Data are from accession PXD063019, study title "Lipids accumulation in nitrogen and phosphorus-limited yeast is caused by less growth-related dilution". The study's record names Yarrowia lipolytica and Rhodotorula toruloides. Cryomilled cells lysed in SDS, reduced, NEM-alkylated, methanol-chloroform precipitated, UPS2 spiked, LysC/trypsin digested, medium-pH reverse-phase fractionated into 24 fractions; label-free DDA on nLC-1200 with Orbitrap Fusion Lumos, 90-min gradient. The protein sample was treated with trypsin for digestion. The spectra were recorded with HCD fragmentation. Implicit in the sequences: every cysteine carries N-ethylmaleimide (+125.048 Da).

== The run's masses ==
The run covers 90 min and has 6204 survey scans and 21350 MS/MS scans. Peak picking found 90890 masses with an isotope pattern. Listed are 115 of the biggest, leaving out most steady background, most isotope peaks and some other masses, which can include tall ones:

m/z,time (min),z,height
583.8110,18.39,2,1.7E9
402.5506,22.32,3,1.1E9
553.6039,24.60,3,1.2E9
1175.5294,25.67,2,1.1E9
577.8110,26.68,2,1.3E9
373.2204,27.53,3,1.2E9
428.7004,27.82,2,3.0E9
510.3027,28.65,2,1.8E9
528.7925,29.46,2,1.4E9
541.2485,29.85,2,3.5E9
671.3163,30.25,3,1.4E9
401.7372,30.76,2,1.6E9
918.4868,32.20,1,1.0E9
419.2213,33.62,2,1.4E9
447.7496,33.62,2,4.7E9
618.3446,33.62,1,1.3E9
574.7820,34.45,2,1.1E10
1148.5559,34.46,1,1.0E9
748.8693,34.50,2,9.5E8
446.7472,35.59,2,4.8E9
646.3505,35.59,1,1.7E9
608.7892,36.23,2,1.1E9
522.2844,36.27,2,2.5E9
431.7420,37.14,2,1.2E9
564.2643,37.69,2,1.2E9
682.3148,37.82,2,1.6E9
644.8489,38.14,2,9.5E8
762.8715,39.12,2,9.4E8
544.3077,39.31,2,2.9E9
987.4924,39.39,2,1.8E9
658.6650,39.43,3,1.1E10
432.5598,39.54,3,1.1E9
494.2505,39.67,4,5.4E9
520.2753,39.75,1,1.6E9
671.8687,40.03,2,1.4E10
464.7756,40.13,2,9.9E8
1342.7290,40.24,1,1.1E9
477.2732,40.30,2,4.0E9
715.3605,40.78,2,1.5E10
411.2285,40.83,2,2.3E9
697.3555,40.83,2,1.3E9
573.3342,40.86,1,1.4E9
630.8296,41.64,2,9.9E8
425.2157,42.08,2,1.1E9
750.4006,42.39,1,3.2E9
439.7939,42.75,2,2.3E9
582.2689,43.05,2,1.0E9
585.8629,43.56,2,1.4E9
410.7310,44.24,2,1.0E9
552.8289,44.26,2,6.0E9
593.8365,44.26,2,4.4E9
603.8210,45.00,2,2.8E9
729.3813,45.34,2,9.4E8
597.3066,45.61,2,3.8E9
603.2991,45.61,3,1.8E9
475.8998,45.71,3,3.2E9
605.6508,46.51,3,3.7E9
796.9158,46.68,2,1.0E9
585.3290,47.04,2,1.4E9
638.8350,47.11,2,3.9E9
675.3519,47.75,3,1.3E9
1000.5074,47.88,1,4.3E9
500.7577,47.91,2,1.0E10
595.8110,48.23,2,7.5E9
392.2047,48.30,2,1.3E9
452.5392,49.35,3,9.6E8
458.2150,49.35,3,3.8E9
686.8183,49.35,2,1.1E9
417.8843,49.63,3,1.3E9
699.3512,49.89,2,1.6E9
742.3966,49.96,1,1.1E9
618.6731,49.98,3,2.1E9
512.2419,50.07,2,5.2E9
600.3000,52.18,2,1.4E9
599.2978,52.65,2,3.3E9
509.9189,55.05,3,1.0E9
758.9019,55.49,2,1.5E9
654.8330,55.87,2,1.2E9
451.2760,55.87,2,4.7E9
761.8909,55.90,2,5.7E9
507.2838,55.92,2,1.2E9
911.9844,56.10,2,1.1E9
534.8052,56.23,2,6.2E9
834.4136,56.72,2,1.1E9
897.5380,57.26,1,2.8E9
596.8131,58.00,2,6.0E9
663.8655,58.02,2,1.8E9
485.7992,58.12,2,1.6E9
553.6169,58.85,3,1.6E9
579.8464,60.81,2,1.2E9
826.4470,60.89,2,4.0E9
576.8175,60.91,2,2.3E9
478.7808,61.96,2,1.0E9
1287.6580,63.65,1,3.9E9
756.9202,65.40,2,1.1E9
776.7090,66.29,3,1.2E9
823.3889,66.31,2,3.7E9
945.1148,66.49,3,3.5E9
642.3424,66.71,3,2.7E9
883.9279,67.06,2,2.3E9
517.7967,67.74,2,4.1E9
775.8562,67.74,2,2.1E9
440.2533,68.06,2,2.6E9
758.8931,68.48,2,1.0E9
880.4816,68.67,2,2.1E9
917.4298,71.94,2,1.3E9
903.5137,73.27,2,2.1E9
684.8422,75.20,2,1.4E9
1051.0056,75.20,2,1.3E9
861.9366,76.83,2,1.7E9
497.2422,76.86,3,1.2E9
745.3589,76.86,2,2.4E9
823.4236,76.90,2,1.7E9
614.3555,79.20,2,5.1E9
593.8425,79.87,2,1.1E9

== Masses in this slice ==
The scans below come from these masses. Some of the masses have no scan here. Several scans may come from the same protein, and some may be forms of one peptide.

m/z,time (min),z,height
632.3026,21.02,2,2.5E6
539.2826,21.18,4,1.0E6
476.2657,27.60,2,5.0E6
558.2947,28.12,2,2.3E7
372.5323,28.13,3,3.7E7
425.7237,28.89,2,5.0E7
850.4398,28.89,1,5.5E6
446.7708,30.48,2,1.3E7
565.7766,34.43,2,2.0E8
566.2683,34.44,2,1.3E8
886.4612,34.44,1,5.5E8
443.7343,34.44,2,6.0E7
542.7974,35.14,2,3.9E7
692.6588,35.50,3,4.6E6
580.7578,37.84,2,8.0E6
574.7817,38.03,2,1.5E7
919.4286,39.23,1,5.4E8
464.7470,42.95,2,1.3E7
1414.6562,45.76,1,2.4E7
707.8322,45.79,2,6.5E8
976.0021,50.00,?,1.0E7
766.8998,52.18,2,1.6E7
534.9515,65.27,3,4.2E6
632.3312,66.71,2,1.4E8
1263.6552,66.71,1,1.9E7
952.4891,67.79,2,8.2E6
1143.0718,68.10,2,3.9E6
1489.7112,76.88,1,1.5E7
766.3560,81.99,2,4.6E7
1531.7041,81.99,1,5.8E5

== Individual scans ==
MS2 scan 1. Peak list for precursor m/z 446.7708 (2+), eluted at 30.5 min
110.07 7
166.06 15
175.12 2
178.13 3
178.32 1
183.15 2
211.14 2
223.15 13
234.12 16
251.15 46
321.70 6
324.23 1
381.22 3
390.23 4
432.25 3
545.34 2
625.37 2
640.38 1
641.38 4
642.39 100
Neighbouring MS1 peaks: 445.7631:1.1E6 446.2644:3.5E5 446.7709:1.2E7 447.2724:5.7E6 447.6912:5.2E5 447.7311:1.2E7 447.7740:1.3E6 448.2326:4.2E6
Explained peaks:
175.12	y1 +R
432.25	y4 +LSG
545.34	y5 +I
642.39	y6 +P
321.70	y6 2+
390.23	y7 2+ +H
251.15	b2 +LH
625.37	y6-NH3
381.22	y7-H2O 2+
223.15	a2
183.15	internal PI-CO
211.14	internal PI
324.23	internal PIL
110.07	immonium H
Putative peptide: LHPILSGR - probable, 95%
Source protein: K Homology domain-containing protein (FGENESH: predicted gene_6.283, A0A0K3CG51)

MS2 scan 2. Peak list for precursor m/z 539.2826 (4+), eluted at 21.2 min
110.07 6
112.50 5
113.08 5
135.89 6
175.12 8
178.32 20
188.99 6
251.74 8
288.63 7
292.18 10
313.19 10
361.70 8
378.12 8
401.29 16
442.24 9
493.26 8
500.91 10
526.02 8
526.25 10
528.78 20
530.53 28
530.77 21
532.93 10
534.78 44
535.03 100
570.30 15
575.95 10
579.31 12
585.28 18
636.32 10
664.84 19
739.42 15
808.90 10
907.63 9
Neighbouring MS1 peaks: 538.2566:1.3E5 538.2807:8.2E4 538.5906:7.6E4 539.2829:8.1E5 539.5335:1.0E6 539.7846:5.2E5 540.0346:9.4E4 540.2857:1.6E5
Explained peaks:
175.12	y1 +R
401.29	y3 +LI
313.19	y5 2+ +SH
739.42	y6 +N
442.24	y8 2+ +GS
493.26	b9 2+
528.78	b10 2+ +A
579.31	b11 2+ +T
636.32	b12 2+ +N
664.84	b13 2+ +G
808.90	b16 2+ +SNS
585.28	b17 3+ +H
361.70	y6-NH3 2+
570.30	b11-H2O 2+
534.78	precursor-H2O 4+
535.03	precursor-NH3 4+
110.07	immonium H
Putative peptide: NRRPLSSSSATNGSNSHLIR - secure, 99%
Source protein: BY PROTMAP: gi|472580707|gb|EMS18485.1| Pol II transcription elongation factor [Rhodosporidium toruloides NP11] gi|647402933|emb|CDR49121.1| RHTO0S23e01068g1_1 [Rhodosporidium toruloides] (FGENESH: predicted gene_1.53, A0A0K3C6C1)

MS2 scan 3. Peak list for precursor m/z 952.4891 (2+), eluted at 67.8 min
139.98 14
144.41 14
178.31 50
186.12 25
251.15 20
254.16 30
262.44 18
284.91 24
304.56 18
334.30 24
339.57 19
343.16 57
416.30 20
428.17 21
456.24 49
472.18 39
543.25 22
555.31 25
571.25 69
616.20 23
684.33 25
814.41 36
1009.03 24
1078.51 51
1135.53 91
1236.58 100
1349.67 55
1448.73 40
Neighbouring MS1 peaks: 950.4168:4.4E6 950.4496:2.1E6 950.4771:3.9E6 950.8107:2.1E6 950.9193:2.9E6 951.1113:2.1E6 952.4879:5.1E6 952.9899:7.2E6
Explained peaks:
1078.51	y9
1135.53	y10 +G
1236.58	y11 +T
1349.67	y12 +I
1448.73	y13 +V
343.16	b3 +NVE
456.24	b4 +I
555.31	b5 +V
186.12	a2
Putative peptide: NVEIVITGPYESVEQAR - probable, 90%
Source protein: K Homology domain-containing protein (FGENESH: predicted gene_6.283, A0A0K3CG51)

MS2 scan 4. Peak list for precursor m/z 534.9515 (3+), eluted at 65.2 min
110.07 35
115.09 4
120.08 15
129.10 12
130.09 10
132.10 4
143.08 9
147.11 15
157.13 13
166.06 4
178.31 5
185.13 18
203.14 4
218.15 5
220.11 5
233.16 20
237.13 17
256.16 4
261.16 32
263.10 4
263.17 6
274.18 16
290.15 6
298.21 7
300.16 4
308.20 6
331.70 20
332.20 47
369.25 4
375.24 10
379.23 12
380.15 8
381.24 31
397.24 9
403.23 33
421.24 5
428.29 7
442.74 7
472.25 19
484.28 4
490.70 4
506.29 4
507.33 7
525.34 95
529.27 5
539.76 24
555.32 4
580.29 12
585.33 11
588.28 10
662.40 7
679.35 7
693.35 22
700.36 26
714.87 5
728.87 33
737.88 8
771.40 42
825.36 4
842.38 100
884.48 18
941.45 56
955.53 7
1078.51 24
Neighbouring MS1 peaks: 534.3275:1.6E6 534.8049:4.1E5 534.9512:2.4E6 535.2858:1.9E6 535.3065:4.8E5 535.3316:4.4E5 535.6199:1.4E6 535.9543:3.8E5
Explained peaks:
147.11	y1 +K
218.15	y2 +A
428.29	y4 +PL
525.34	y5 +P
263.17	y5 2+
662.40	y6 +H
331.70	y6 2+
381.24	y7 2+ +V
580.29	b4
842.38	b6 +FD
941.45	b7 +V
1078.51	b8 +H
539.76	b8 2+
588.28	b9 2+ +P
693.35	b11 2+ +PL
728.87	b12 2+ +A
129.10	y1-H2O
130.09	y1-NH3
714.87	y12-H2O 2+
825.36	b6-NH3
529.27	precursor-NH3 3+
157.13	internal LA-CO
185.13	internal LA
237.13	internal VH
263.10	internal FD
308.20	internal PPL
379.23	internal PPLA
110.07	immonium H
120.08	immonium F
Putative peptide: REFFFDVHPPLAK - secure, 99%
Source protein: Dolichyl-phosphate-mannose--protein mannosyltransferase (RHTO0S_16e03422g, A0A061BE31)

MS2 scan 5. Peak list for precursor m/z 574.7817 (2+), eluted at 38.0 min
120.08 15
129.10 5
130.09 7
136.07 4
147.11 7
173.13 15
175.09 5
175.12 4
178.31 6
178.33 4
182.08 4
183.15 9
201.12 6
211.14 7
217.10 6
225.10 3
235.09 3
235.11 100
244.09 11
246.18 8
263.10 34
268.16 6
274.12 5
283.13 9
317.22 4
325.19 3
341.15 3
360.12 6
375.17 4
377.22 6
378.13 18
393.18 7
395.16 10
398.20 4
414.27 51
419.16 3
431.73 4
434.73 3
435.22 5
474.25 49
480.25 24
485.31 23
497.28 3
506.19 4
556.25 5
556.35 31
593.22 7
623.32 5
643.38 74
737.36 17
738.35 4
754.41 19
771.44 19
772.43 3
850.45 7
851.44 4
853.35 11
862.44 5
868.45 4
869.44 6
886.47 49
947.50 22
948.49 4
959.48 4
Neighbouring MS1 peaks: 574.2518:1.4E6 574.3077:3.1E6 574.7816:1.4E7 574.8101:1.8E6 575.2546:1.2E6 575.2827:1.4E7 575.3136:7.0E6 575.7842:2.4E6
Explained peaks:
147.11	y1 +K
246.18	y2 +V
317.22	y3 +A
414.27	y4 +P
485.31	y5 +A
556.35	y6 +A
643.38	y7 +S
771.44	y8 +Q
886.47	y9 +D
263.10	b2 +DF
378.13	b3 +D
506.19	b4 +Q
593.22	b5 +S
129.10	y1-H2O
130.09	y1-NH3
754.41	y8-NH3
377.22	y8-H2O 2+
868.45	y9-H2O
869.44	y9-NH3
434.73	y9-H2O 2+
435.22	y9-NH3 2+
360.12	b3-H2O
235.11	a2
244.09	internal DQ
268.16	internal PAV
120.08	immonium F
Putative peptide: DFDQSAAPAVK - secure, 99%
Source protein: 40S ribosomal protein s20 (FGENESH: predicted gene_11.321, A0A061B3U3)
Probable co-eluting peptide: TVPLNYSRPT (2+, m/z 574.31): b2 201.12, y5 623.32, y6 737.36, y7 850.45, y8 947.50

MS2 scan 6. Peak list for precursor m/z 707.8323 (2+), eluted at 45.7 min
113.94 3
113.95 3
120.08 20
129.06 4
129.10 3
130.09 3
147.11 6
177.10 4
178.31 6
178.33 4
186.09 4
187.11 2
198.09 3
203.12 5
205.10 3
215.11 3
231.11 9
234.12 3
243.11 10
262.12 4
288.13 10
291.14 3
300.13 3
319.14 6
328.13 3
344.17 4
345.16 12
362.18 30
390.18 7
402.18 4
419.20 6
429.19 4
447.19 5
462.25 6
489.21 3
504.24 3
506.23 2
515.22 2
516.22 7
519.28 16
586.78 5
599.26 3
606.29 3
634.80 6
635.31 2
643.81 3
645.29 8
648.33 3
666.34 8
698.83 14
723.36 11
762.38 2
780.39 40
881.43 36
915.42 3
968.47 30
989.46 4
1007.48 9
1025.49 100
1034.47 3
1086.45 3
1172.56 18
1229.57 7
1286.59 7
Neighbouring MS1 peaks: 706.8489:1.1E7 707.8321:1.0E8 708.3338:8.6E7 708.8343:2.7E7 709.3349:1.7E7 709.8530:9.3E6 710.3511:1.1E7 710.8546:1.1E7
Explained peaks:
147.11	y1 +K
519.28	y5
666.34	y6 +F
723.36	y7 +G
780.39	y8 +G
881.43	y9 +T
968.47	y10 +S
1025.49	y11 +G
1172.56	y12 +F
586.78	y12 2+
1229.57	y13 +G
1286.59	y14 +G
643.81	y14 2+
129.06	b2 +GA
186.09	b3 +G
243.11	b4 +G
390.18	b5 +F
447.19	b6 +G
129.10	y1-H2O
130.09	y1-NH3
648.33	y6-H2O
762.38	y8-H2O
1007.48	y11-H2O
504.24	y11-H2O 2+
606.29	y13-H2O 2+
634.80	y14-H2O 2+
429.19	b6-H2O
516.22	b7-H2O
1034.47	b13-H2O
215.11	a4
362.18	a5
419.20	a6
698.83	precursor-H2O 2+
177.10	internal GF-CO
187.11	internal VS
205.10	internal GF
262.12	internal GGF
319.14	internal GGFG
120.08	immonium F
Putative peptide: GAGGFGSTGGFGVSEK - secure, 99%
Source protein: Deoxyuridine 5'-triphosphate nucleotidohydrolase (FGENESH: predicted gene_1.30, A0A0K3C3K0)

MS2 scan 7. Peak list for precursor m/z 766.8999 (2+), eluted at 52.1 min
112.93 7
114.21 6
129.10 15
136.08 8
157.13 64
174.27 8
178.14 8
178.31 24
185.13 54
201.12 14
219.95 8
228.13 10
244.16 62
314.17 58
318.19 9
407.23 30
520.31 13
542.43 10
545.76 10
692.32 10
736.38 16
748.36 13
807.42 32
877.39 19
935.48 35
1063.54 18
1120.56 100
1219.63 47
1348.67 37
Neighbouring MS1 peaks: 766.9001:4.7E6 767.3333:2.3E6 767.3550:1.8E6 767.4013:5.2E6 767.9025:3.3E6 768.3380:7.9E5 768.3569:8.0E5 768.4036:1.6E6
Explained peaks:
244.16	y2 +PK
407.23	y3 +Y
520.31	y4 +L
736.38	y6 +TD
807.42	y7 +A
935.48	y8 +Q
1063.54	y9 +Q
1120.56	y10 +G
1219.63	y11 +V
1348.67	y12 +E
185.13	b2 +AI
314.17	b3 +E
129.10	y1-H2O
157.13	a2
136.08	immonium Y
Putative peptide: AIEVGQQATDLYPK - secure, 99%
Source protein: BY PROTMAP: gi|472580707|gb|EMS18485.1| Pol II transcription elongation factor [Rhodosporidium toruloides NP11] gi|647402933|emb|CDR49121.1| RHTO0S23e01068g1_1 [Rhodosporidium toruloides] (FGENESH: predicted gene_1.53, A0A0K3C6C1)

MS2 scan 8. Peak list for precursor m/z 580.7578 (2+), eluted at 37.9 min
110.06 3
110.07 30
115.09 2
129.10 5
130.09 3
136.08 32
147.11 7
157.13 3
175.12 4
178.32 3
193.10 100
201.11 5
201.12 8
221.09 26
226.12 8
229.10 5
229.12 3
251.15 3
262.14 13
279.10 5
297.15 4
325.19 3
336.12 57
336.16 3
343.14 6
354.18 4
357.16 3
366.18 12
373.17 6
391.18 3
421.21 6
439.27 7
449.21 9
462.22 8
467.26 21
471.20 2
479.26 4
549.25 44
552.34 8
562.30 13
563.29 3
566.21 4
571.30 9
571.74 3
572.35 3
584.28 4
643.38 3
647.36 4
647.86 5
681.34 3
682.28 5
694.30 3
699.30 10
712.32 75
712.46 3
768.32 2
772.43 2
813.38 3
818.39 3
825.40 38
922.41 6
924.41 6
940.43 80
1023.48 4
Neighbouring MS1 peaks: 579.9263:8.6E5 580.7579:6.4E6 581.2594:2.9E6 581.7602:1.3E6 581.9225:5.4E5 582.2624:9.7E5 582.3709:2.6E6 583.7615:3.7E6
Explained peaks:
147.11	y1 +K
262.14	y2 +D
391.18	y3 +E
462.22	y4 +A
549.25	y5 +S
712.32	y6 +Y
825.40	y7 +L
940.43	y8 +D
221.09	b2 +GY
336.12	b3 +D
449.21	b4 +L
699.30	b6 +YS
129.10	y1-H2O
130.09	y1-NH3
373.17	y3-H2O
694.30	y6-H2O
922.41	y8-H2O
193.10	a2
421.21	a4
279.10	internal YD
136.08	immonium Y
Putative peptide: GYDLYSAEDK - secure, 99%
Source protein: Deoxyuridine 5'-triphosphate nucleotidohydrolase (FGENESH: predicted gene_1.30, A0A0K3C3K0)

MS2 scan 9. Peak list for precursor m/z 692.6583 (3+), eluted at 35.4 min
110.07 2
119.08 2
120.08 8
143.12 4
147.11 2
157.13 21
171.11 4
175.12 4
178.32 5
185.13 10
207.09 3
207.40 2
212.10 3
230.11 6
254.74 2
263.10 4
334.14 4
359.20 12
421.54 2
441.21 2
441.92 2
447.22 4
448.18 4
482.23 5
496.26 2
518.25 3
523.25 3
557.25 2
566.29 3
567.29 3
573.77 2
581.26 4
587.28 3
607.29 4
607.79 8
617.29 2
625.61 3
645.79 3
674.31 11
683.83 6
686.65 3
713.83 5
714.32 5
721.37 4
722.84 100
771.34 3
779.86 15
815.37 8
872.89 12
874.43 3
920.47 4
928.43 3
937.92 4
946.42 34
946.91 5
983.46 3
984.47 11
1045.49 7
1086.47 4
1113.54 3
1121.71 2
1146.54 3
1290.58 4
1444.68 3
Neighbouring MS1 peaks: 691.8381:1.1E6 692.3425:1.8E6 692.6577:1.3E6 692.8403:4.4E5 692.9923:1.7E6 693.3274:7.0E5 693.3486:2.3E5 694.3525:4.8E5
Explained peaks:
175.12	y1 +R
359.20	y3 +PS
496.26	y4 +H
721.37	y6 +PQ
874.43	y7 +H[+15.9949]
1045.49	y9 +GN
523.25	y9 2+
1146.54	y10 +T
573.77	y10 2+
617.29	y11 2+ +S
1290.58	y12 +G
645.79	y12 2+
674.31	y13 2+ +G
1444.68	y14 +P
722.84	y14 2+
779.86	y15 2+ +N
815.37	y16 2+ +A
872.89	y17 2+ +D
946.42	y18 2+ +F
185.13	b2 +AI
447.22	b4 +FD
607.29	y5-NH3
713.83	y14-H2O 2+
714.32	y14-NH3 2+
771.34	y15-NH3 2+
937.92	y18-NH3 2+
157.13	a2
686.65	precursor-H2O 3+
212.10	internal NP
263.10	internal FD
334.14	internal FDA
448.18	internal FDAN
110.07	immonium H
120.08	immonium F
Putative peptide: AIFDANPGGSTGNH[+15.9949]PQHPSR - probable, 90%
Source protein: K Homology domain-containing protein (FGENESH: predicted gene_6.283, A0A0K3CG51)

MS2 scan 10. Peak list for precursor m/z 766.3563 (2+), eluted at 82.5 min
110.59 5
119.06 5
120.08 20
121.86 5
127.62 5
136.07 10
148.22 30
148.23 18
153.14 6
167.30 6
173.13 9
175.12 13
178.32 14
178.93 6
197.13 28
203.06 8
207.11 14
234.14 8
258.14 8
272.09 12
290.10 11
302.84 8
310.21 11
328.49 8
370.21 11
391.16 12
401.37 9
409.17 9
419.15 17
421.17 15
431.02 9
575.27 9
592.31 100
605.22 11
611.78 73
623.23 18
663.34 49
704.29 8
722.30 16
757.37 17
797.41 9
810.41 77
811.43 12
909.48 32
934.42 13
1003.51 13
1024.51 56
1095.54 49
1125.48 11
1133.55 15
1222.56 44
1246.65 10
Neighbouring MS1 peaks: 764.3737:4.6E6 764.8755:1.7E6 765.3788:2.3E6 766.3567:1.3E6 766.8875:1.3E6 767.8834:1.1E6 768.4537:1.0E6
Explained peaks:
234.14	y2 +SK
592.31	y5 +PFN
663.34	y6 +A
810.41	y7 +F
909.48	y8 +V
1024.51	y9 +D
1095.54	y10 +A
203.06	b2 +SD
290.10	b3 +S
623.23	b6 +FAD
722.30	b7 +V
272.09	b3-H2O
419.15	b4-H2O
605.22	b6-H2O
704.29	b7-H2O
421.17	internal DSFA
120.08	immonium F
Putative peptide: SDSFADVFAPFNSK - secure, 99%
Source protein: K Homology domain-containing protein (FGENESH: predicted gene_6.283, A0A0K3CG51)

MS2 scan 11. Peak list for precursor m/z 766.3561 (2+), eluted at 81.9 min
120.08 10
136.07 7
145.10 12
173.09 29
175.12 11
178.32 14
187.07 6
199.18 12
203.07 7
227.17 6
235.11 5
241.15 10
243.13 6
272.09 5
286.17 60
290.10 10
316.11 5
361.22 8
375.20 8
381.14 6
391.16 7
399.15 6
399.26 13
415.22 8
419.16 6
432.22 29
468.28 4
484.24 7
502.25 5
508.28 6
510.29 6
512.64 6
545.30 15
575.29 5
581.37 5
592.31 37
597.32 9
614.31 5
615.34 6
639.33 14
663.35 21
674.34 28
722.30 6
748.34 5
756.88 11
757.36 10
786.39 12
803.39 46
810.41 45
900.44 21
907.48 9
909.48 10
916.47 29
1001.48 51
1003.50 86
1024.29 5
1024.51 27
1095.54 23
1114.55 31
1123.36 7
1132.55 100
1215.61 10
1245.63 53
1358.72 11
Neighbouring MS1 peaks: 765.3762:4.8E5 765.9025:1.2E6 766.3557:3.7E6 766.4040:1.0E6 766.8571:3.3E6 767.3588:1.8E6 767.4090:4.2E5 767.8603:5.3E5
Same precursor as scan 10. Recurring here: scan 10's b3, b7, y5, y6, y7, y8, y9 and y10.
Explained peaks:
592.31	y5
663.35	y6 +A
810.41	y7 +F
909.48	y8 +V
1024.51	y9 +D
1095.54	y10 +A
203.07	b2 +SD
290.10	b3 +S
722.30	b7
272.09	b3-H2O
419.16	b4-H2O
757.36	precursor-H2O 2+
120.08	immonium F
Putative peptide: SDSFADVFAPFNSK - secure, 99%
Source protein: K Homology domain-containing protein (FGENESH: predicted gene_6.283, A0A0K3CG51)
Probable co-eluting peptide: TALLESLEEIGAER (2+, m/z 765.90): b2 173.09, y1 175.12, b3 286.17, y3 375.20, b4 399.26, y4 432.22, y5 545.30, b6 615.34, y6 674.34, y7 803.39, y8 916.47, y9 1003.50, y10 1132.55, y11 1245.63, y12 1358.72

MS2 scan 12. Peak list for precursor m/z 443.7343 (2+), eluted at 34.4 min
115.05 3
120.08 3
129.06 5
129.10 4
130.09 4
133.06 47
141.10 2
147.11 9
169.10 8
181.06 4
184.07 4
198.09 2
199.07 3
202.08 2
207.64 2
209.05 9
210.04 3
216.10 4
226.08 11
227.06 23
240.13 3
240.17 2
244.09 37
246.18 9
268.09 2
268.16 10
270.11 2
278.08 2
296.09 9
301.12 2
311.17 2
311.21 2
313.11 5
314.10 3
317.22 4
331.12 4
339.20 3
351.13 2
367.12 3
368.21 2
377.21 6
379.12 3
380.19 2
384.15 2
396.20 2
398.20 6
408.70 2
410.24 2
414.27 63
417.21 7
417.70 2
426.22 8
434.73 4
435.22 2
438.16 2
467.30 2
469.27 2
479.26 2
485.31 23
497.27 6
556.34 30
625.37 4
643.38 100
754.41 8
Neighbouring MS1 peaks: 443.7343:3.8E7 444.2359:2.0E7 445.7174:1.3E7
Against scan 5, the neutral mass is about 262.09 Da lighter. The peaks in common include scan 5's y1, y2, y3, y4, y5, y6 and y7. Shifted by that mass: scan 5's b4 to 244.09 (b2 here), b5 to 331.12 (b3 here).
Explained peaks:
147.11	y1 +K
246.18	y2 +V
317.22	y3 +A
414.27	y4 +P
207.64	y4 2+
485.31	y5 +A
556.34	y6 +A
643.38	y7 +S
244.09	b2 +DQ
331.12	b3 +S
129.10	y1-H2O
130.09	y1-NH3
625.37	y7-H2O
754.41	y8-NH3
377.21	y8-H2O 2+
226.08	b2-H2O
227.06	b2-NH3
313.11	b3-H2O
314.10	b3-NH3
384.15	b4-H2O
216.10	a2
434.73	precursor-H2O 2+
435.22	precursor-NH3 2+
141.10	internal AP-CO
169.10	internal AP
240.13	internal AAP
268.16	internal PAV
311.17	internal AAPA
339.20	internal APAV
Putative peptide: DQSAAPAVK - secure, 99%
Source protein: 40S ribosomal protein s20 (FGENESH: predicted gene_11.321, A0A061B3U3)

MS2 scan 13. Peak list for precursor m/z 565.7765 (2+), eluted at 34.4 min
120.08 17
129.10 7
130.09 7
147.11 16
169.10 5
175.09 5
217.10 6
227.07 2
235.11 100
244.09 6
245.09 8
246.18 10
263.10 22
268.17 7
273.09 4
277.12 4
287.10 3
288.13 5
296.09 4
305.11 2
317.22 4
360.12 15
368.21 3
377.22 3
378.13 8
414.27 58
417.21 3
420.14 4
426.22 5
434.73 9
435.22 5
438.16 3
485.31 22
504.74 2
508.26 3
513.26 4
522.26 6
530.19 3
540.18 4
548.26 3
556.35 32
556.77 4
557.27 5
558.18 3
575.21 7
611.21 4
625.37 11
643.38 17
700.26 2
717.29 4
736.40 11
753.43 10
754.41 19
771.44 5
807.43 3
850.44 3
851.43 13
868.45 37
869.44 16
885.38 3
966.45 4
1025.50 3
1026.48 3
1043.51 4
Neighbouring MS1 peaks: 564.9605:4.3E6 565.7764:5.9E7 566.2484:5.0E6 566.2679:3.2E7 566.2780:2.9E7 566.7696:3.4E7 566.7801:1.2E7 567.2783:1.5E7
Relative to scan 5, the neutral mass is about 18.01 Da lighter. Shared peaks include that scan's y1, y2, y3, y4, y5, y6, y7 and y8. Shifted by that mass: scan 5's b3 to 360.12, b5 to 575.21, y9 to 868.45.
Explained peaks:
147.11	y1 +K
246.18	y2 +V
317.22	y3 +A
414.27	y4 +P
485.31	y5 +A
556.35	y6 +A
643.38	y7 +S
771.44	y8 +Q
868.45	y9 +D[-18.0106]
434.73	y9 2+
508.26	y10 2+ +F
263.10	b2 +DF
360.12	b3 +D[-18.0106]
575.21	b5 +QS
717.29	b7 +AA
885.38	b9 +PA
129.10	y1-H2O
130.09	y1-NH3
625.37	y7-H2O
753.43	y8-H2O
754.41	y8-NH3
377.22	y8-H2O 2+
850.44	y9-H2O
851.43	y9-NH3
426.22	y9-NH3 2+
245.09	b2-H2O
558.18	b5-NH3
700.26	b7-NH3
235.11	a2
556.77	precursor-H2O 2+
557.27	precursor-NH3 2+
169.10	internal AP
268.17	internal PAV
120.08	immonium F
Putative peptide: DFD[-18.0106]QSAAPAVK - probable, 90%
Source protein: 40S ribosomal protein s20 (FGENESH: predicted gene_11.321, A0A061B3U3)

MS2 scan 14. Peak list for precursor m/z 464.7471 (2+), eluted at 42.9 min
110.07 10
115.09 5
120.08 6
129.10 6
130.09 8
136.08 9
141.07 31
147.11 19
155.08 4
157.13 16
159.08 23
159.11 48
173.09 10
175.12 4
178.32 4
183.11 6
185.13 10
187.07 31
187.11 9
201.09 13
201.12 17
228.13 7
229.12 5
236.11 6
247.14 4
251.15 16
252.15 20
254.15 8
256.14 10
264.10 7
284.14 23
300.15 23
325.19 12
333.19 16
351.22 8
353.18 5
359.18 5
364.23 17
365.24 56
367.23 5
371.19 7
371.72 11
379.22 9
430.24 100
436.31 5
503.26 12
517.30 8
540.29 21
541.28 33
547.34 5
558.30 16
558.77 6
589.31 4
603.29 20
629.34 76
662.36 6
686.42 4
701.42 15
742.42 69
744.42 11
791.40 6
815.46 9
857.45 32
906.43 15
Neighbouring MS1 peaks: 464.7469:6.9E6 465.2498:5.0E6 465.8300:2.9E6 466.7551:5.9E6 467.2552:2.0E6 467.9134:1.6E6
Explained peaks:
147.11	y1 +K
333.19	y2 +W
430.24	y3 +P
558.30	y4 +Q
629.34	y5 +A
742.42	y6 +L
371.72	y6 2+
857.45	y7 +D
187.07	b2 +AD
300.15	b3 +L
371.19	b4 +A
129.10	y1-H2O
130.09	y1-NH3
540.29	y4-H2O
541.28	y4-NH3
353.18	b4-H2O
159.08	a2
157.13	internal LA-CO
185.13	internal LA
201.12	internal DL-CO
229.12	internal DL
256.14	internal PW-CO
284.14	internal PW
Putative peptide: ADLAQPWK - secure, 99%
Source protein: RHTO0S06e11144g1_1 (RHTO0S_06e11144g, A0A061AX33)

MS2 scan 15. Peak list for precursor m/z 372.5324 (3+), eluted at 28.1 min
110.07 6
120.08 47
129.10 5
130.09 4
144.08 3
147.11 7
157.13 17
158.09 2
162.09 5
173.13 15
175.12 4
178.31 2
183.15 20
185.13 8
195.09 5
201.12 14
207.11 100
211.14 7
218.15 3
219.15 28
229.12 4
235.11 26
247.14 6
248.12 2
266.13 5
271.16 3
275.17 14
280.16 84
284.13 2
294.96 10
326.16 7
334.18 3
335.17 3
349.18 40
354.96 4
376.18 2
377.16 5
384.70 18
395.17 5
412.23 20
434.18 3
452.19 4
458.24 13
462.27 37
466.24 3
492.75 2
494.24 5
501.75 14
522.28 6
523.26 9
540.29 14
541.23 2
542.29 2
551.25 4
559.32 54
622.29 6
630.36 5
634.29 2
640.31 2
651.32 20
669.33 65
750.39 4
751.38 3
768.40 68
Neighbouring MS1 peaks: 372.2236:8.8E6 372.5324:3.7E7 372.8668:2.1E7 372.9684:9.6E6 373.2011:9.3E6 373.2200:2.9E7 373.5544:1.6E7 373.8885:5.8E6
Explained peaks:
147.11	y1 +K
218.15	y2 +A
275.17	y3 +G
412.23	y4 +H
540.29	y5 +Q
669.33	y6 +E
335.17	y6 2+
768.40	y7 +V
384.70	y7 2+
458.24	y8 2+ +F
501.75	y9 2+ +S
201.12	b2 +IS
129.10	y1-H2O
130.09	y1-NH3
651.32	y6-H2O
326.16	y6-H2O 2+
750.39	y7-H2O
751.38	y7-NH3
492.75	y9-H2O 2+
173.13	a2
195.09	internal HG
207.11	internal SF-CO
219.15	internal FV-CO
229.12	internal VE
235.11	internal SF
247.14	internal FV
266.13	internal QH
334.18	internal SFV
377.16	internal EQH-H2O
395.17	internal EQH
452.19	internal EQHG
494.24	internal VEQH
110.07	immonium H
120.08	immonium F
Putative peptide: ISFVEQHGAK - secure, 99%
Source protein: BY PROTMAP: gi|472584917|gb|EMS22492.1| quinone oxidoreductase [Rhodosporidium toruloides NP11] gi|647400947|emb|CDR46817.1| RHTO0S13e02190g1_1 [Rhodosporidium toruloides] (FGENESH: predicted gene_16.148, A0A0K3CVC2)

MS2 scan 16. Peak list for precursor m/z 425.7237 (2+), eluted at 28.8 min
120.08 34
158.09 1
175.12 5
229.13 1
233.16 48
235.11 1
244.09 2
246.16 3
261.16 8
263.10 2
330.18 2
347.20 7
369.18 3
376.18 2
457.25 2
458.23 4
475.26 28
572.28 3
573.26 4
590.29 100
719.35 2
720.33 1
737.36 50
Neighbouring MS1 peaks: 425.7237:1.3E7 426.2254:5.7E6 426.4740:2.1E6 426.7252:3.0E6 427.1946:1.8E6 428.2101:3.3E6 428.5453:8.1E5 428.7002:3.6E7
Explained peaks:
175.12	y1 +R
246.16	y2 +A
347.20	y3 +T
475.26	y4 +Q
590.29	y5 +D
737.36	y6 +F
369.18	y6 2+
261.16	b2 +LF
376.18	b3 +D
158.09	y1-NH3
229.13	y2-NH3
330.18	y3-NH3
457.25	y4-H2O
458.23	y4-NH3
572.28	y5-H2O
573.26	y5-NH3
719.35	y6-H2O
720.33	y6-NH3
233.16	a2
235.11	internal FD-CO
244.09	internal DQ
263.10	internal FD
120.08	immonium F
Putative peptide: LFDQTAR - secure, 99%
Source protein: Ubiquinone biosynthesis protein coq9 (Rt10032_c03g1659, A0A511KBC8)

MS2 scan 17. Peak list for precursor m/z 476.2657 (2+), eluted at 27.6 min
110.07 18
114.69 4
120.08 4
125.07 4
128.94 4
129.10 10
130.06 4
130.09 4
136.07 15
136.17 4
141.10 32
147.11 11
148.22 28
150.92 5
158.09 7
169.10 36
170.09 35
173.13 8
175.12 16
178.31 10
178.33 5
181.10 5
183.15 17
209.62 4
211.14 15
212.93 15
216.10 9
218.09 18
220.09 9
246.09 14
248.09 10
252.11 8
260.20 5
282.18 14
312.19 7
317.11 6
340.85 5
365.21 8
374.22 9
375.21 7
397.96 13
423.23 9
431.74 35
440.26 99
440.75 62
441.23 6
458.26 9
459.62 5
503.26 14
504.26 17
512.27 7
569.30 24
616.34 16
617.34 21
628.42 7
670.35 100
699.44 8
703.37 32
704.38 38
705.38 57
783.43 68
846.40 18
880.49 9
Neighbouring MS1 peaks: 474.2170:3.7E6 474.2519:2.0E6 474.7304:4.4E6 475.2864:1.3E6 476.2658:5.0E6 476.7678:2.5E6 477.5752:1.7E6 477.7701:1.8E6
Explained peaks:
175.12	y1 +R
440.26	y4 +PPA
569.30	y5 +E
670.35	y6 +T
783.43	y7 +L
880.49	y8 +P
440.75	y8 2+
169.10	b2 +AP
282.18	b3 +L
512.27	b5 +TE
158.09	y1-NH3
423.23	y4-NH3
431.74	y8-H2O 2+
365.21	b4-H2O
141.10	a2
183.15	internal PL-CO
211.14	internal PL
312.19	internal PLT
Putative peptide: APLTEPPAR - secure, 99%
Source protein: BY PROTMAP: gi|342321239|gb|EGU13173.1| Proteophosphoglycan ppg4 [Rhodotorula glutinis ATCC 204091] (FGENESH: predicted gene_9.483, A0A0K3CQ34)

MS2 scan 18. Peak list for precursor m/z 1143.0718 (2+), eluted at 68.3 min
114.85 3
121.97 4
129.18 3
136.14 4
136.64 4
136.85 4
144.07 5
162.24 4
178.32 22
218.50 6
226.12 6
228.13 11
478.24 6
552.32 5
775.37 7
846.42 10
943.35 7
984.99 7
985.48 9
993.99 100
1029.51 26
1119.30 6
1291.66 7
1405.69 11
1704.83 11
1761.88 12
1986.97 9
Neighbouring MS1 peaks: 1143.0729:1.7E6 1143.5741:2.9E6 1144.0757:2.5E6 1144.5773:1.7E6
Explained peaks:
775.37	y8
846.42	y9 +A
1291.66	y14
1405.69	y15 +N
1704.83	y18 +PTT
1986.97	y21 +PQG
993.99	y21 2+
1029.51	y22 2+ +A
228.13	b3 +GAV
984.99	y21-H2O 2+
985.48	y21-NH3 2+
226.12	internal PQ
Putative peptide: GAVAPQGPTTNGGFLAAGAWGTGAR - probable, 90%
Source protein: BY PROTMAP: gi|342321239|gb|EGU13173.1| Proteophosphoglycan ppg4 [Rhodotorula glutinis ATCC 204091] (FGENESH: predicted gene_9.483, A0A0K3CQ34)

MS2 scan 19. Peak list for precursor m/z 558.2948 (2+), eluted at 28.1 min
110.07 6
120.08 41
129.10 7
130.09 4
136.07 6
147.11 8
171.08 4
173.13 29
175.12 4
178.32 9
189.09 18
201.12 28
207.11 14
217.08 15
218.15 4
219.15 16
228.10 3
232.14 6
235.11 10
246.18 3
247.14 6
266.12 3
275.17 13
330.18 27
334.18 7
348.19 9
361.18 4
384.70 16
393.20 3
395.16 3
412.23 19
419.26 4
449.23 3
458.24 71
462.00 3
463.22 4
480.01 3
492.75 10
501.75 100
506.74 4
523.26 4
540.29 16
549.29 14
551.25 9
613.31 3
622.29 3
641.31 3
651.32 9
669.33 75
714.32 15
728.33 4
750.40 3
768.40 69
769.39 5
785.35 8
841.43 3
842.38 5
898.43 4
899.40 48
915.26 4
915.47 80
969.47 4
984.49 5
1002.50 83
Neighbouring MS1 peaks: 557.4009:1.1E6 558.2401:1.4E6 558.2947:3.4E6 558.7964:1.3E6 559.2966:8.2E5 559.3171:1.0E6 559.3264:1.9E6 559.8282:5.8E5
The same neutral mass as scan 15, at another charge and at about the same time. The peaks in common include that scan's y3, y4, y5, y6, y7, y7 2+, y8 2+ and y9 2+.
Explained peaks:
147.11	y1 +K
218.15	y2 +A
275.17	y3 +G
412.23	y4 +H
540.29	y5 +Q
669.33	y6 +E
768.40	y7 +V
384.70	y7 2+
915.47	y8 +F
458.24	y8 2+
1002.50	y9 +S
501.75	y9 2+
201.12	b2 +IS
348.19	b3 +F
898.43	b8
969.47	b9 +A
129.10	y1-H2O
130.09	y1-NH3
523.26	y5-NH3
651.32	y6-H2O
449.23	y8-H2O 2+
984.49	y9-H2O
492.75	y9-H2O 2+
330.18	b3-H2O
173.13	a2
549.29	precursor-H2O 2+
207.11	internal SF-CO
219.15	internal FV-CO
235.11	internal SF
247.14	internal FV
266.12	internal QH
334.18	internal SFV
395.16	internal EQH
463.22	internal SFVE
110.07	immonium H
120.08	immonium F
Putative peptide: ISFVEQHGAK - secure, 99%
Source protein: BY PROTMAP: gi|472584917|gb|EMS22492.1| quinone oxidoreductase [Rhodosporidium toruloides NP11] gi|647400947|emb|CDR46817.1| RHTO0S13e02190g1_1 [Rhodosporidium toruloides] (FGENESH: predicted gene_16.148, A0A0K3CVC2)

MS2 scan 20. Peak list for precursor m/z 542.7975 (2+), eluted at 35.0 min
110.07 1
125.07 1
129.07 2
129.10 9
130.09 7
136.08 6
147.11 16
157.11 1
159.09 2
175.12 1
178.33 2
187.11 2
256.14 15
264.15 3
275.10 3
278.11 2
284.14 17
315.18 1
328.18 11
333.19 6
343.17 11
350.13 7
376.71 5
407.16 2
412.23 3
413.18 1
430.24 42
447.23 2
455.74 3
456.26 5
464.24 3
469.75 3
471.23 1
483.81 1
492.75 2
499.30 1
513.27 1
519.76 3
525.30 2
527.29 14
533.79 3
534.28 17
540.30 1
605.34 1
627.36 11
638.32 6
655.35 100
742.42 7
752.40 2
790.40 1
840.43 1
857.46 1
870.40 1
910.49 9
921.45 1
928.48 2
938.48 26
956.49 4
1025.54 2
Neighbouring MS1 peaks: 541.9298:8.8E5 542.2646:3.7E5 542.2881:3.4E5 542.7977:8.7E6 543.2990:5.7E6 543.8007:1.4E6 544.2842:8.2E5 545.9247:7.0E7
Compared with scan 14, this peptide measures about 156.10 Da heavier. Recurring here: scan 14's y1, y2, y3, y6 and y7. Shifted by that mass: that scan's b2 to 343.17 (b3 here), b3 to 456.26 (b4 here), b4 to 527.29 (b5 here).
Explained peaks:
147.11	y1 +K
333.19	y2 +W
430.24	y3 +P
742.42	y6 +LAQ
857.46	y7 +D
928.48	y8 +A
343.17	b3 +RAD
456.26	b4 +L
527.29	b5 +A
264.15	b5 2+
655.35	b6 +Q
328.18	b6 2+
752.40	b7 +P
376.71	b7 2+
938.48	b8 +W
469.75	b8 2+
129.10	y1-H2O
130.09	y1-NH3
315.18	y2-H2O
540.30	y4-H2O
840.43	y7-NH3
455.74	y8-H2O 2+
638.32	b6-NH3
921.45	b8-NH3
627.36	a6
910.49	a8
534.28	precursor-NH3 2+
256.14	internal PW-CO
284.14	internal PW
159.09	immonium W
Putative peptide: RADLAQPWK - secure, 99%
Source protein: RHTO0S06e11144g1_1 (RHTO0S_06e11144g, A0A061AX33)

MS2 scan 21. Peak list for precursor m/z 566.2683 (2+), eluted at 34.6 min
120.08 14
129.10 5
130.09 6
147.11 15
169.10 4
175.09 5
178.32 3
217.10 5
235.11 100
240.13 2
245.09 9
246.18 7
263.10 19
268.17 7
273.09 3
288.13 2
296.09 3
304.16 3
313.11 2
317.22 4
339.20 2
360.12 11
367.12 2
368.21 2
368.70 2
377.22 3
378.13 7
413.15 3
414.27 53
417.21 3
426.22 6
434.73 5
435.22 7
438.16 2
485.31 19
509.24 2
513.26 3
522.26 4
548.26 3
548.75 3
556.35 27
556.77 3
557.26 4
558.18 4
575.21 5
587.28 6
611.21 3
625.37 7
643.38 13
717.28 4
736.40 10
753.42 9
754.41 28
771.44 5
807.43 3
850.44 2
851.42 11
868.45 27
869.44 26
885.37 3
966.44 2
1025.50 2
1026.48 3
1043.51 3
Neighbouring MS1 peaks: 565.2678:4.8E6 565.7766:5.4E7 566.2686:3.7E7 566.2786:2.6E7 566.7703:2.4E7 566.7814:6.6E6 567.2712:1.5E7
Against scan 5, the neutral mass is about 17.03 Da lighter. Shared peaks include that scan's b3, y1, y2, y3, y4, y5, y6 and y7. Moved by the same mass: that scan's y8 to 754.41, y9 to 869.44.
Explained peaks:
147.11	y1 +K
246.18	y2 +V
317.22	y3 +A
414.27	y4 +P
485.31	y5 +A
556.35	y6 +A
643.38	y7 +S
754.41	y8 +Q[-17.0265]
869.44	y9 +D
435.22	y9 2+
263.10	b2 +DF
378.13	b3 +D
129.10	y1-H2O
130.09	y1-NH3
625.37	y7-H2O
736.40	y8-H2O
368.70	y8-H2O 2+
851.42	y9-H2O
426.22	y9-H2O 2+
245.09	b2-H2O
360.12	b3-H2O
558.18	b5-H2O
235.11	a2
557.26	precursor-H2O 2+
169.10	internal AP
240.13	internal AAP
268.17	internal PAV
339.20	internal APAV
120.08	immonium F
Putative peptide: DFDQ[-17.0265]SAAPAVK - favoured, 75%; alternatively none of these - outside chance, 25%
Source protein: 40S ribosomal protein s20 (FGENESH: predicted gene_11.321, A0A061B3U3), if the peptide is right

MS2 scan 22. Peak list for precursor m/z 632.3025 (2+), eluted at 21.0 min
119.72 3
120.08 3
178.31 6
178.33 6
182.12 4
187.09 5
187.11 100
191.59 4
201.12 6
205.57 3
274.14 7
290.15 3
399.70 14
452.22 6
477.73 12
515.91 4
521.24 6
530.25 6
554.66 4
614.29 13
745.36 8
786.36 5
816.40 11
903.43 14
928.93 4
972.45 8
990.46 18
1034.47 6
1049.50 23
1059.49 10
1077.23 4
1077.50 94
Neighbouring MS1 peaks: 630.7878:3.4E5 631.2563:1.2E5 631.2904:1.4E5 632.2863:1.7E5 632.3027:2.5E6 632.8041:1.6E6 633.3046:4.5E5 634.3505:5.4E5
Explained peaks:
187.11	y2 +PA
274.14	y3 +S
745.36	b7
816.40	b8 +A
903.43	b9 +S
452.22	b9 2+
990.46	b10 +S
1077.50	b11 +S
399.70	b8-H2O 2+
972.45	b10-H2O
1059.49	b11-H2O
530.25	b11-H2O 2+
1049.50	a11
Putative peptide: RPAMSTTASSSPA - probable, 90%
Source protein: Deoxyuridine 5'-triphosphate nucleotidohydrolase (FGENESH: predicted gene_1.30, A0A0K3C3K0)

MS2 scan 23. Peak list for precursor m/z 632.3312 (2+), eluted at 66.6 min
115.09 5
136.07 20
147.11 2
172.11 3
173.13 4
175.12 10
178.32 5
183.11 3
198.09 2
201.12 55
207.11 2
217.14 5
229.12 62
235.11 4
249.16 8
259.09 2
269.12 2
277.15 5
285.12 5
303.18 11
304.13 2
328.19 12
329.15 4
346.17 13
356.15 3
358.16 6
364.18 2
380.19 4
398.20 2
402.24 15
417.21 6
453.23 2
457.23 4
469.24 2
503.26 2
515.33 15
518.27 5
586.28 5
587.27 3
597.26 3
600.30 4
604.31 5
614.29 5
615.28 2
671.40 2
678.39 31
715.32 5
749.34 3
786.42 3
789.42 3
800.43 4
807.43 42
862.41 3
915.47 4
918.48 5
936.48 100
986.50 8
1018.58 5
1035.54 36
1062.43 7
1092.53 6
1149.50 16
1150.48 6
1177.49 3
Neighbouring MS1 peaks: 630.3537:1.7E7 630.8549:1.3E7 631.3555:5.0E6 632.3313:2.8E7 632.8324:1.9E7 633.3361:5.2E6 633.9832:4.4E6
Explained peaks:
175.12	y1 +R
303.18	y2 +Q
402.24	y3 +V
515.33	y4 +L
678.39	y5 +Y
807.43	y6 +E
936.48	y7 +E
1035.54	y8 +V
518.27	y8 2+
229.12	b2 +DL
328.19	b3 +V
457.23	b4 +E
749.34	b6 +EY
862.41	b7 +L
789.42	y6-H2O
201.12	a2
249.16	internal YL-CO
259.09	internal EE
277.15	internal YL
358.16	internal VEE
136.07	immonium Y
Putative peptide: DLVEEYLVQR - secure, 99%
Source protein: K Homology domain-containing protein (FGENESH: predicted gene_6.283, A0A0K3CG51)

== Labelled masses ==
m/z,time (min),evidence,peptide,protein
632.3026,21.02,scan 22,RPAMSTTASSSPA,Deoxyuridine 5'-triphosphate nucleotidohydrolase (A0A0K3C3K0)
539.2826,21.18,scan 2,NRRPLSSSSATNGSNSHLIR,BY PROTMAP: gi|472580707|gb|EMS18485.1| Pol II transcription elongation factor [Rhodosporidium toruloides NP11] gi|647402933|emb|CDR49121.1| RHTO0S23e01068g1_1 [Rhodosporidium toruloides] (A0A0K3C6C1)
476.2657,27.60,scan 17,APLTEPPAR,BY PROTMAP: gi|342321239|gb|EGU13173.1| Proteophosphoglycan ppg4 [Rhodotorula glutinis ATCC 204091] (A0A0K3CQ34)
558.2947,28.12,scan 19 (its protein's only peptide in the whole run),ISFVEQHGAK,BY PROTMAP: gi|472584917|gb|EMS22492.1| quinone oxidoreductase [Rhodosporidium toruloides NP11] gi|647400947|emb|CDR46817.1| RHTO0S13e02190g1_1 [Rhodosporidium toruloides] (A0A0K3CVC2) (rests on one peptide)
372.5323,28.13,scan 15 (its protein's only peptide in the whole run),ISFVEQHGAK,BY PROTMAP: gi|472584917|gb|EMS22492.1| quinone oxidoreductase [Rhodosporidium toruloides NP11] gi|647400947|emb|CDR46817.1| RHTO0S13e02190g1_1 [Rhodosporidium toruloides] (A0A0K3CVC2) (rests on one peptide)
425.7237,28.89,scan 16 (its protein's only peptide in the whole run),LFDQTAR,Ubiquinone biosynthesis protein coq9 (A0A511KBC8) (rests on one peptide)
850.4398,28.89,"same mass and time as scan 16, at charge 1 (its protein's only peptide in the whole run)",LFDQTAR,Ubiquinone biosynthesis protein coq9 (A0A511KBC8) (rests on one peptide)
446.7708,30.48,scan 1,LHPILSGR,K Homology domain-containing protein (A0A0K3CG51)
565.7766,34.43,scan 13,DFD[-18.0106]QSAAPAVK,40S ribosomal protein s20 (A0A061B3U3)
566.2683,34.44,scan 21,DFDQ[-17.0265]SAAPAVK (uncertain),"40S ribosomal protein s20 (A0A061B3U3), if the peptide is right"
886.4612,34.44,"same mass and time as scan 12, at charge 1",DQSAAPAVK,40S ribosomal protein s20 (A0A061B3U3)
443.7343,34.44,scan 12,DQSAAPAVK,40S ribosomal protein s20 (A0A061B3U3)
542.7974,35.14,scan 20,RADLAQPWK,RHTO0S06e11144g1_1 (A0A061AX33)
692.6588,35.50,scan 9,AIFDANPGGSTGNH[+15.9949]PQHPSR,K Homology domain-containing protein (A0A0K3CG51)
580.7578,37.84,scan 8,GYDLYSAEDK,Deoxyuridine 5'-triphosphate nucleotidohydrolase (A0A0K3C3K0)
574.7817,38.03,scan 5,DFDQSAAPAVK,40S ribosomal protein s20 (A0A061B3U3)
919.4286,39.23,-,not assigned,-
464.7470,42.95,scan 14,ADLAQPWK,RHTO0S06e11144g1_1 (A0A061AX33)
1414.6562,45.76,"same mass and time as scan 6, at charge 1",GAGGFGSTGGFGVSEK,Deoxyuridine 5'-triphosphate nucleotidohydrolase (A0A0K3C3K0)
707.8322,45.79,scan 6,GAGGFGSTGGFGVSEK,Deoxyuridine 5'-triphosphate nucleotidohydrolase (A0A0K3C3K0)
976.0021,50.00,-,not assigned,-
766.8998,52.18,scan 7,AIEVGQQATDLYPK,BY PROTMAP: gi|472580707|gb|EMS18485.1| Pol II transcription elongation factor [Rhodosporidium toruloides NP11] gi|647402933|emb|CDR49121.1| RHTO0S23e01068g1_1 [Rhodosporidium toruloides] (A0A0K3C6C1)
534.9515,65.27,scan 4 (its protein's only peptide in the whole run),REFFFDVHPPLAK,Dolichyl-phosphate-mannose--protein mannosyltransferase (A0A061BE31) (rests on one peptide)
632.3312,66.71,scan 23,DLVEEYLVQR,K Homology domain-containing protein (A0A0K3CG51)
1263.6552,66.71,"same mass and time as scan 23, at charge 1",DLVEEYLVQR,K Homology domain-containing protein (A0A0K3CG51)
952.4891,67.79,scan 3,NVEIVITGPYESVEQAR,K Homology domain-containing protein (A0A0K3CG51)
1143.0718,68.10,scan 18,GAVAPQGPTTNGGFLAAGAWGTGAR,BY PROTMAP: gi|342321239|gb|EGU13173.1| Proteophosphoglycan ppg4 [Rhodotorula glutinis ATCC 204091] (A0A0K3CQ34)
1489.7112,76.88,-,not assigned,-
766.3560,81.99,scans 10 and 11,SDSFADVFAPFNSK,K Homology domain-containing protein (A0A0K3CG51)
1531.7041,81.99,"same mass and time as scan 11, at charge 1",SDSFADVFAPFNSK,K Homology domain-containing protein (A0A0K3CG51)

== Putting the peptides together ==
- Scans 1, 3, 9, 10, 11 and 23: 5 peptides of K Homology domain-containing protein (FGENESH: predicted gene_6.283, A0A0K3CG51). These scans cover residues 284-300, 324-331, 832-841, 854-867 and 903-922 of its 1158 residues.
- Scans 2 and 7: 2 peptides of BY PROTMAP: gi|472580707|gb|EMS18485.1| Pol II transcription elongation factor [Rhodosporidium toruloides NP11] gi|647402933|emb|CDR49121.1| RHTO0S23e01068g1_1 [Rhodosporidium toruloides] (FGENESH: predicted gene_1.53, A0A0K3C6C1). These scans cover residues 606-625 and 940-953 of its 1222 residues.
- Scans 5, 12 and 13: 2 peptides of 40S ribosomal protein s20 (FGENESH: predicted gene_11.321, A0A061B3U3). These scans cover residues 11-21 of its 123 residues. Scan 21 may belong here too.
- Scans 6, 8 and 22: 3 peptides of Deoxyuridine 5'-triphosphate nucleotidohydrolase (FGENESH: predicted gene_1.30, A0A0K3C3K0). These scans cover residues 80-92, 115-124 and 225-240 of its 259 residues.
- Scans 14 and 20: 2 peptides of RHTO0S06e11144g1_1 (RHTO0S_06e11144g, A0A061AX33). These scans cover residues 12-20 of its 138 residues.
- Scans 17 and 18: 2 peptides of BY PROTMAP: gi|342321239|gb|EGU13173.1| Proteophosphoglycan ppg4 [Rhodotorula glutinis ATCC 204091] (FGENESH: predicted gene_9.483, A0A0K3CQ34). These scans cover residues 343-367 and 600-608 of its 993 residues.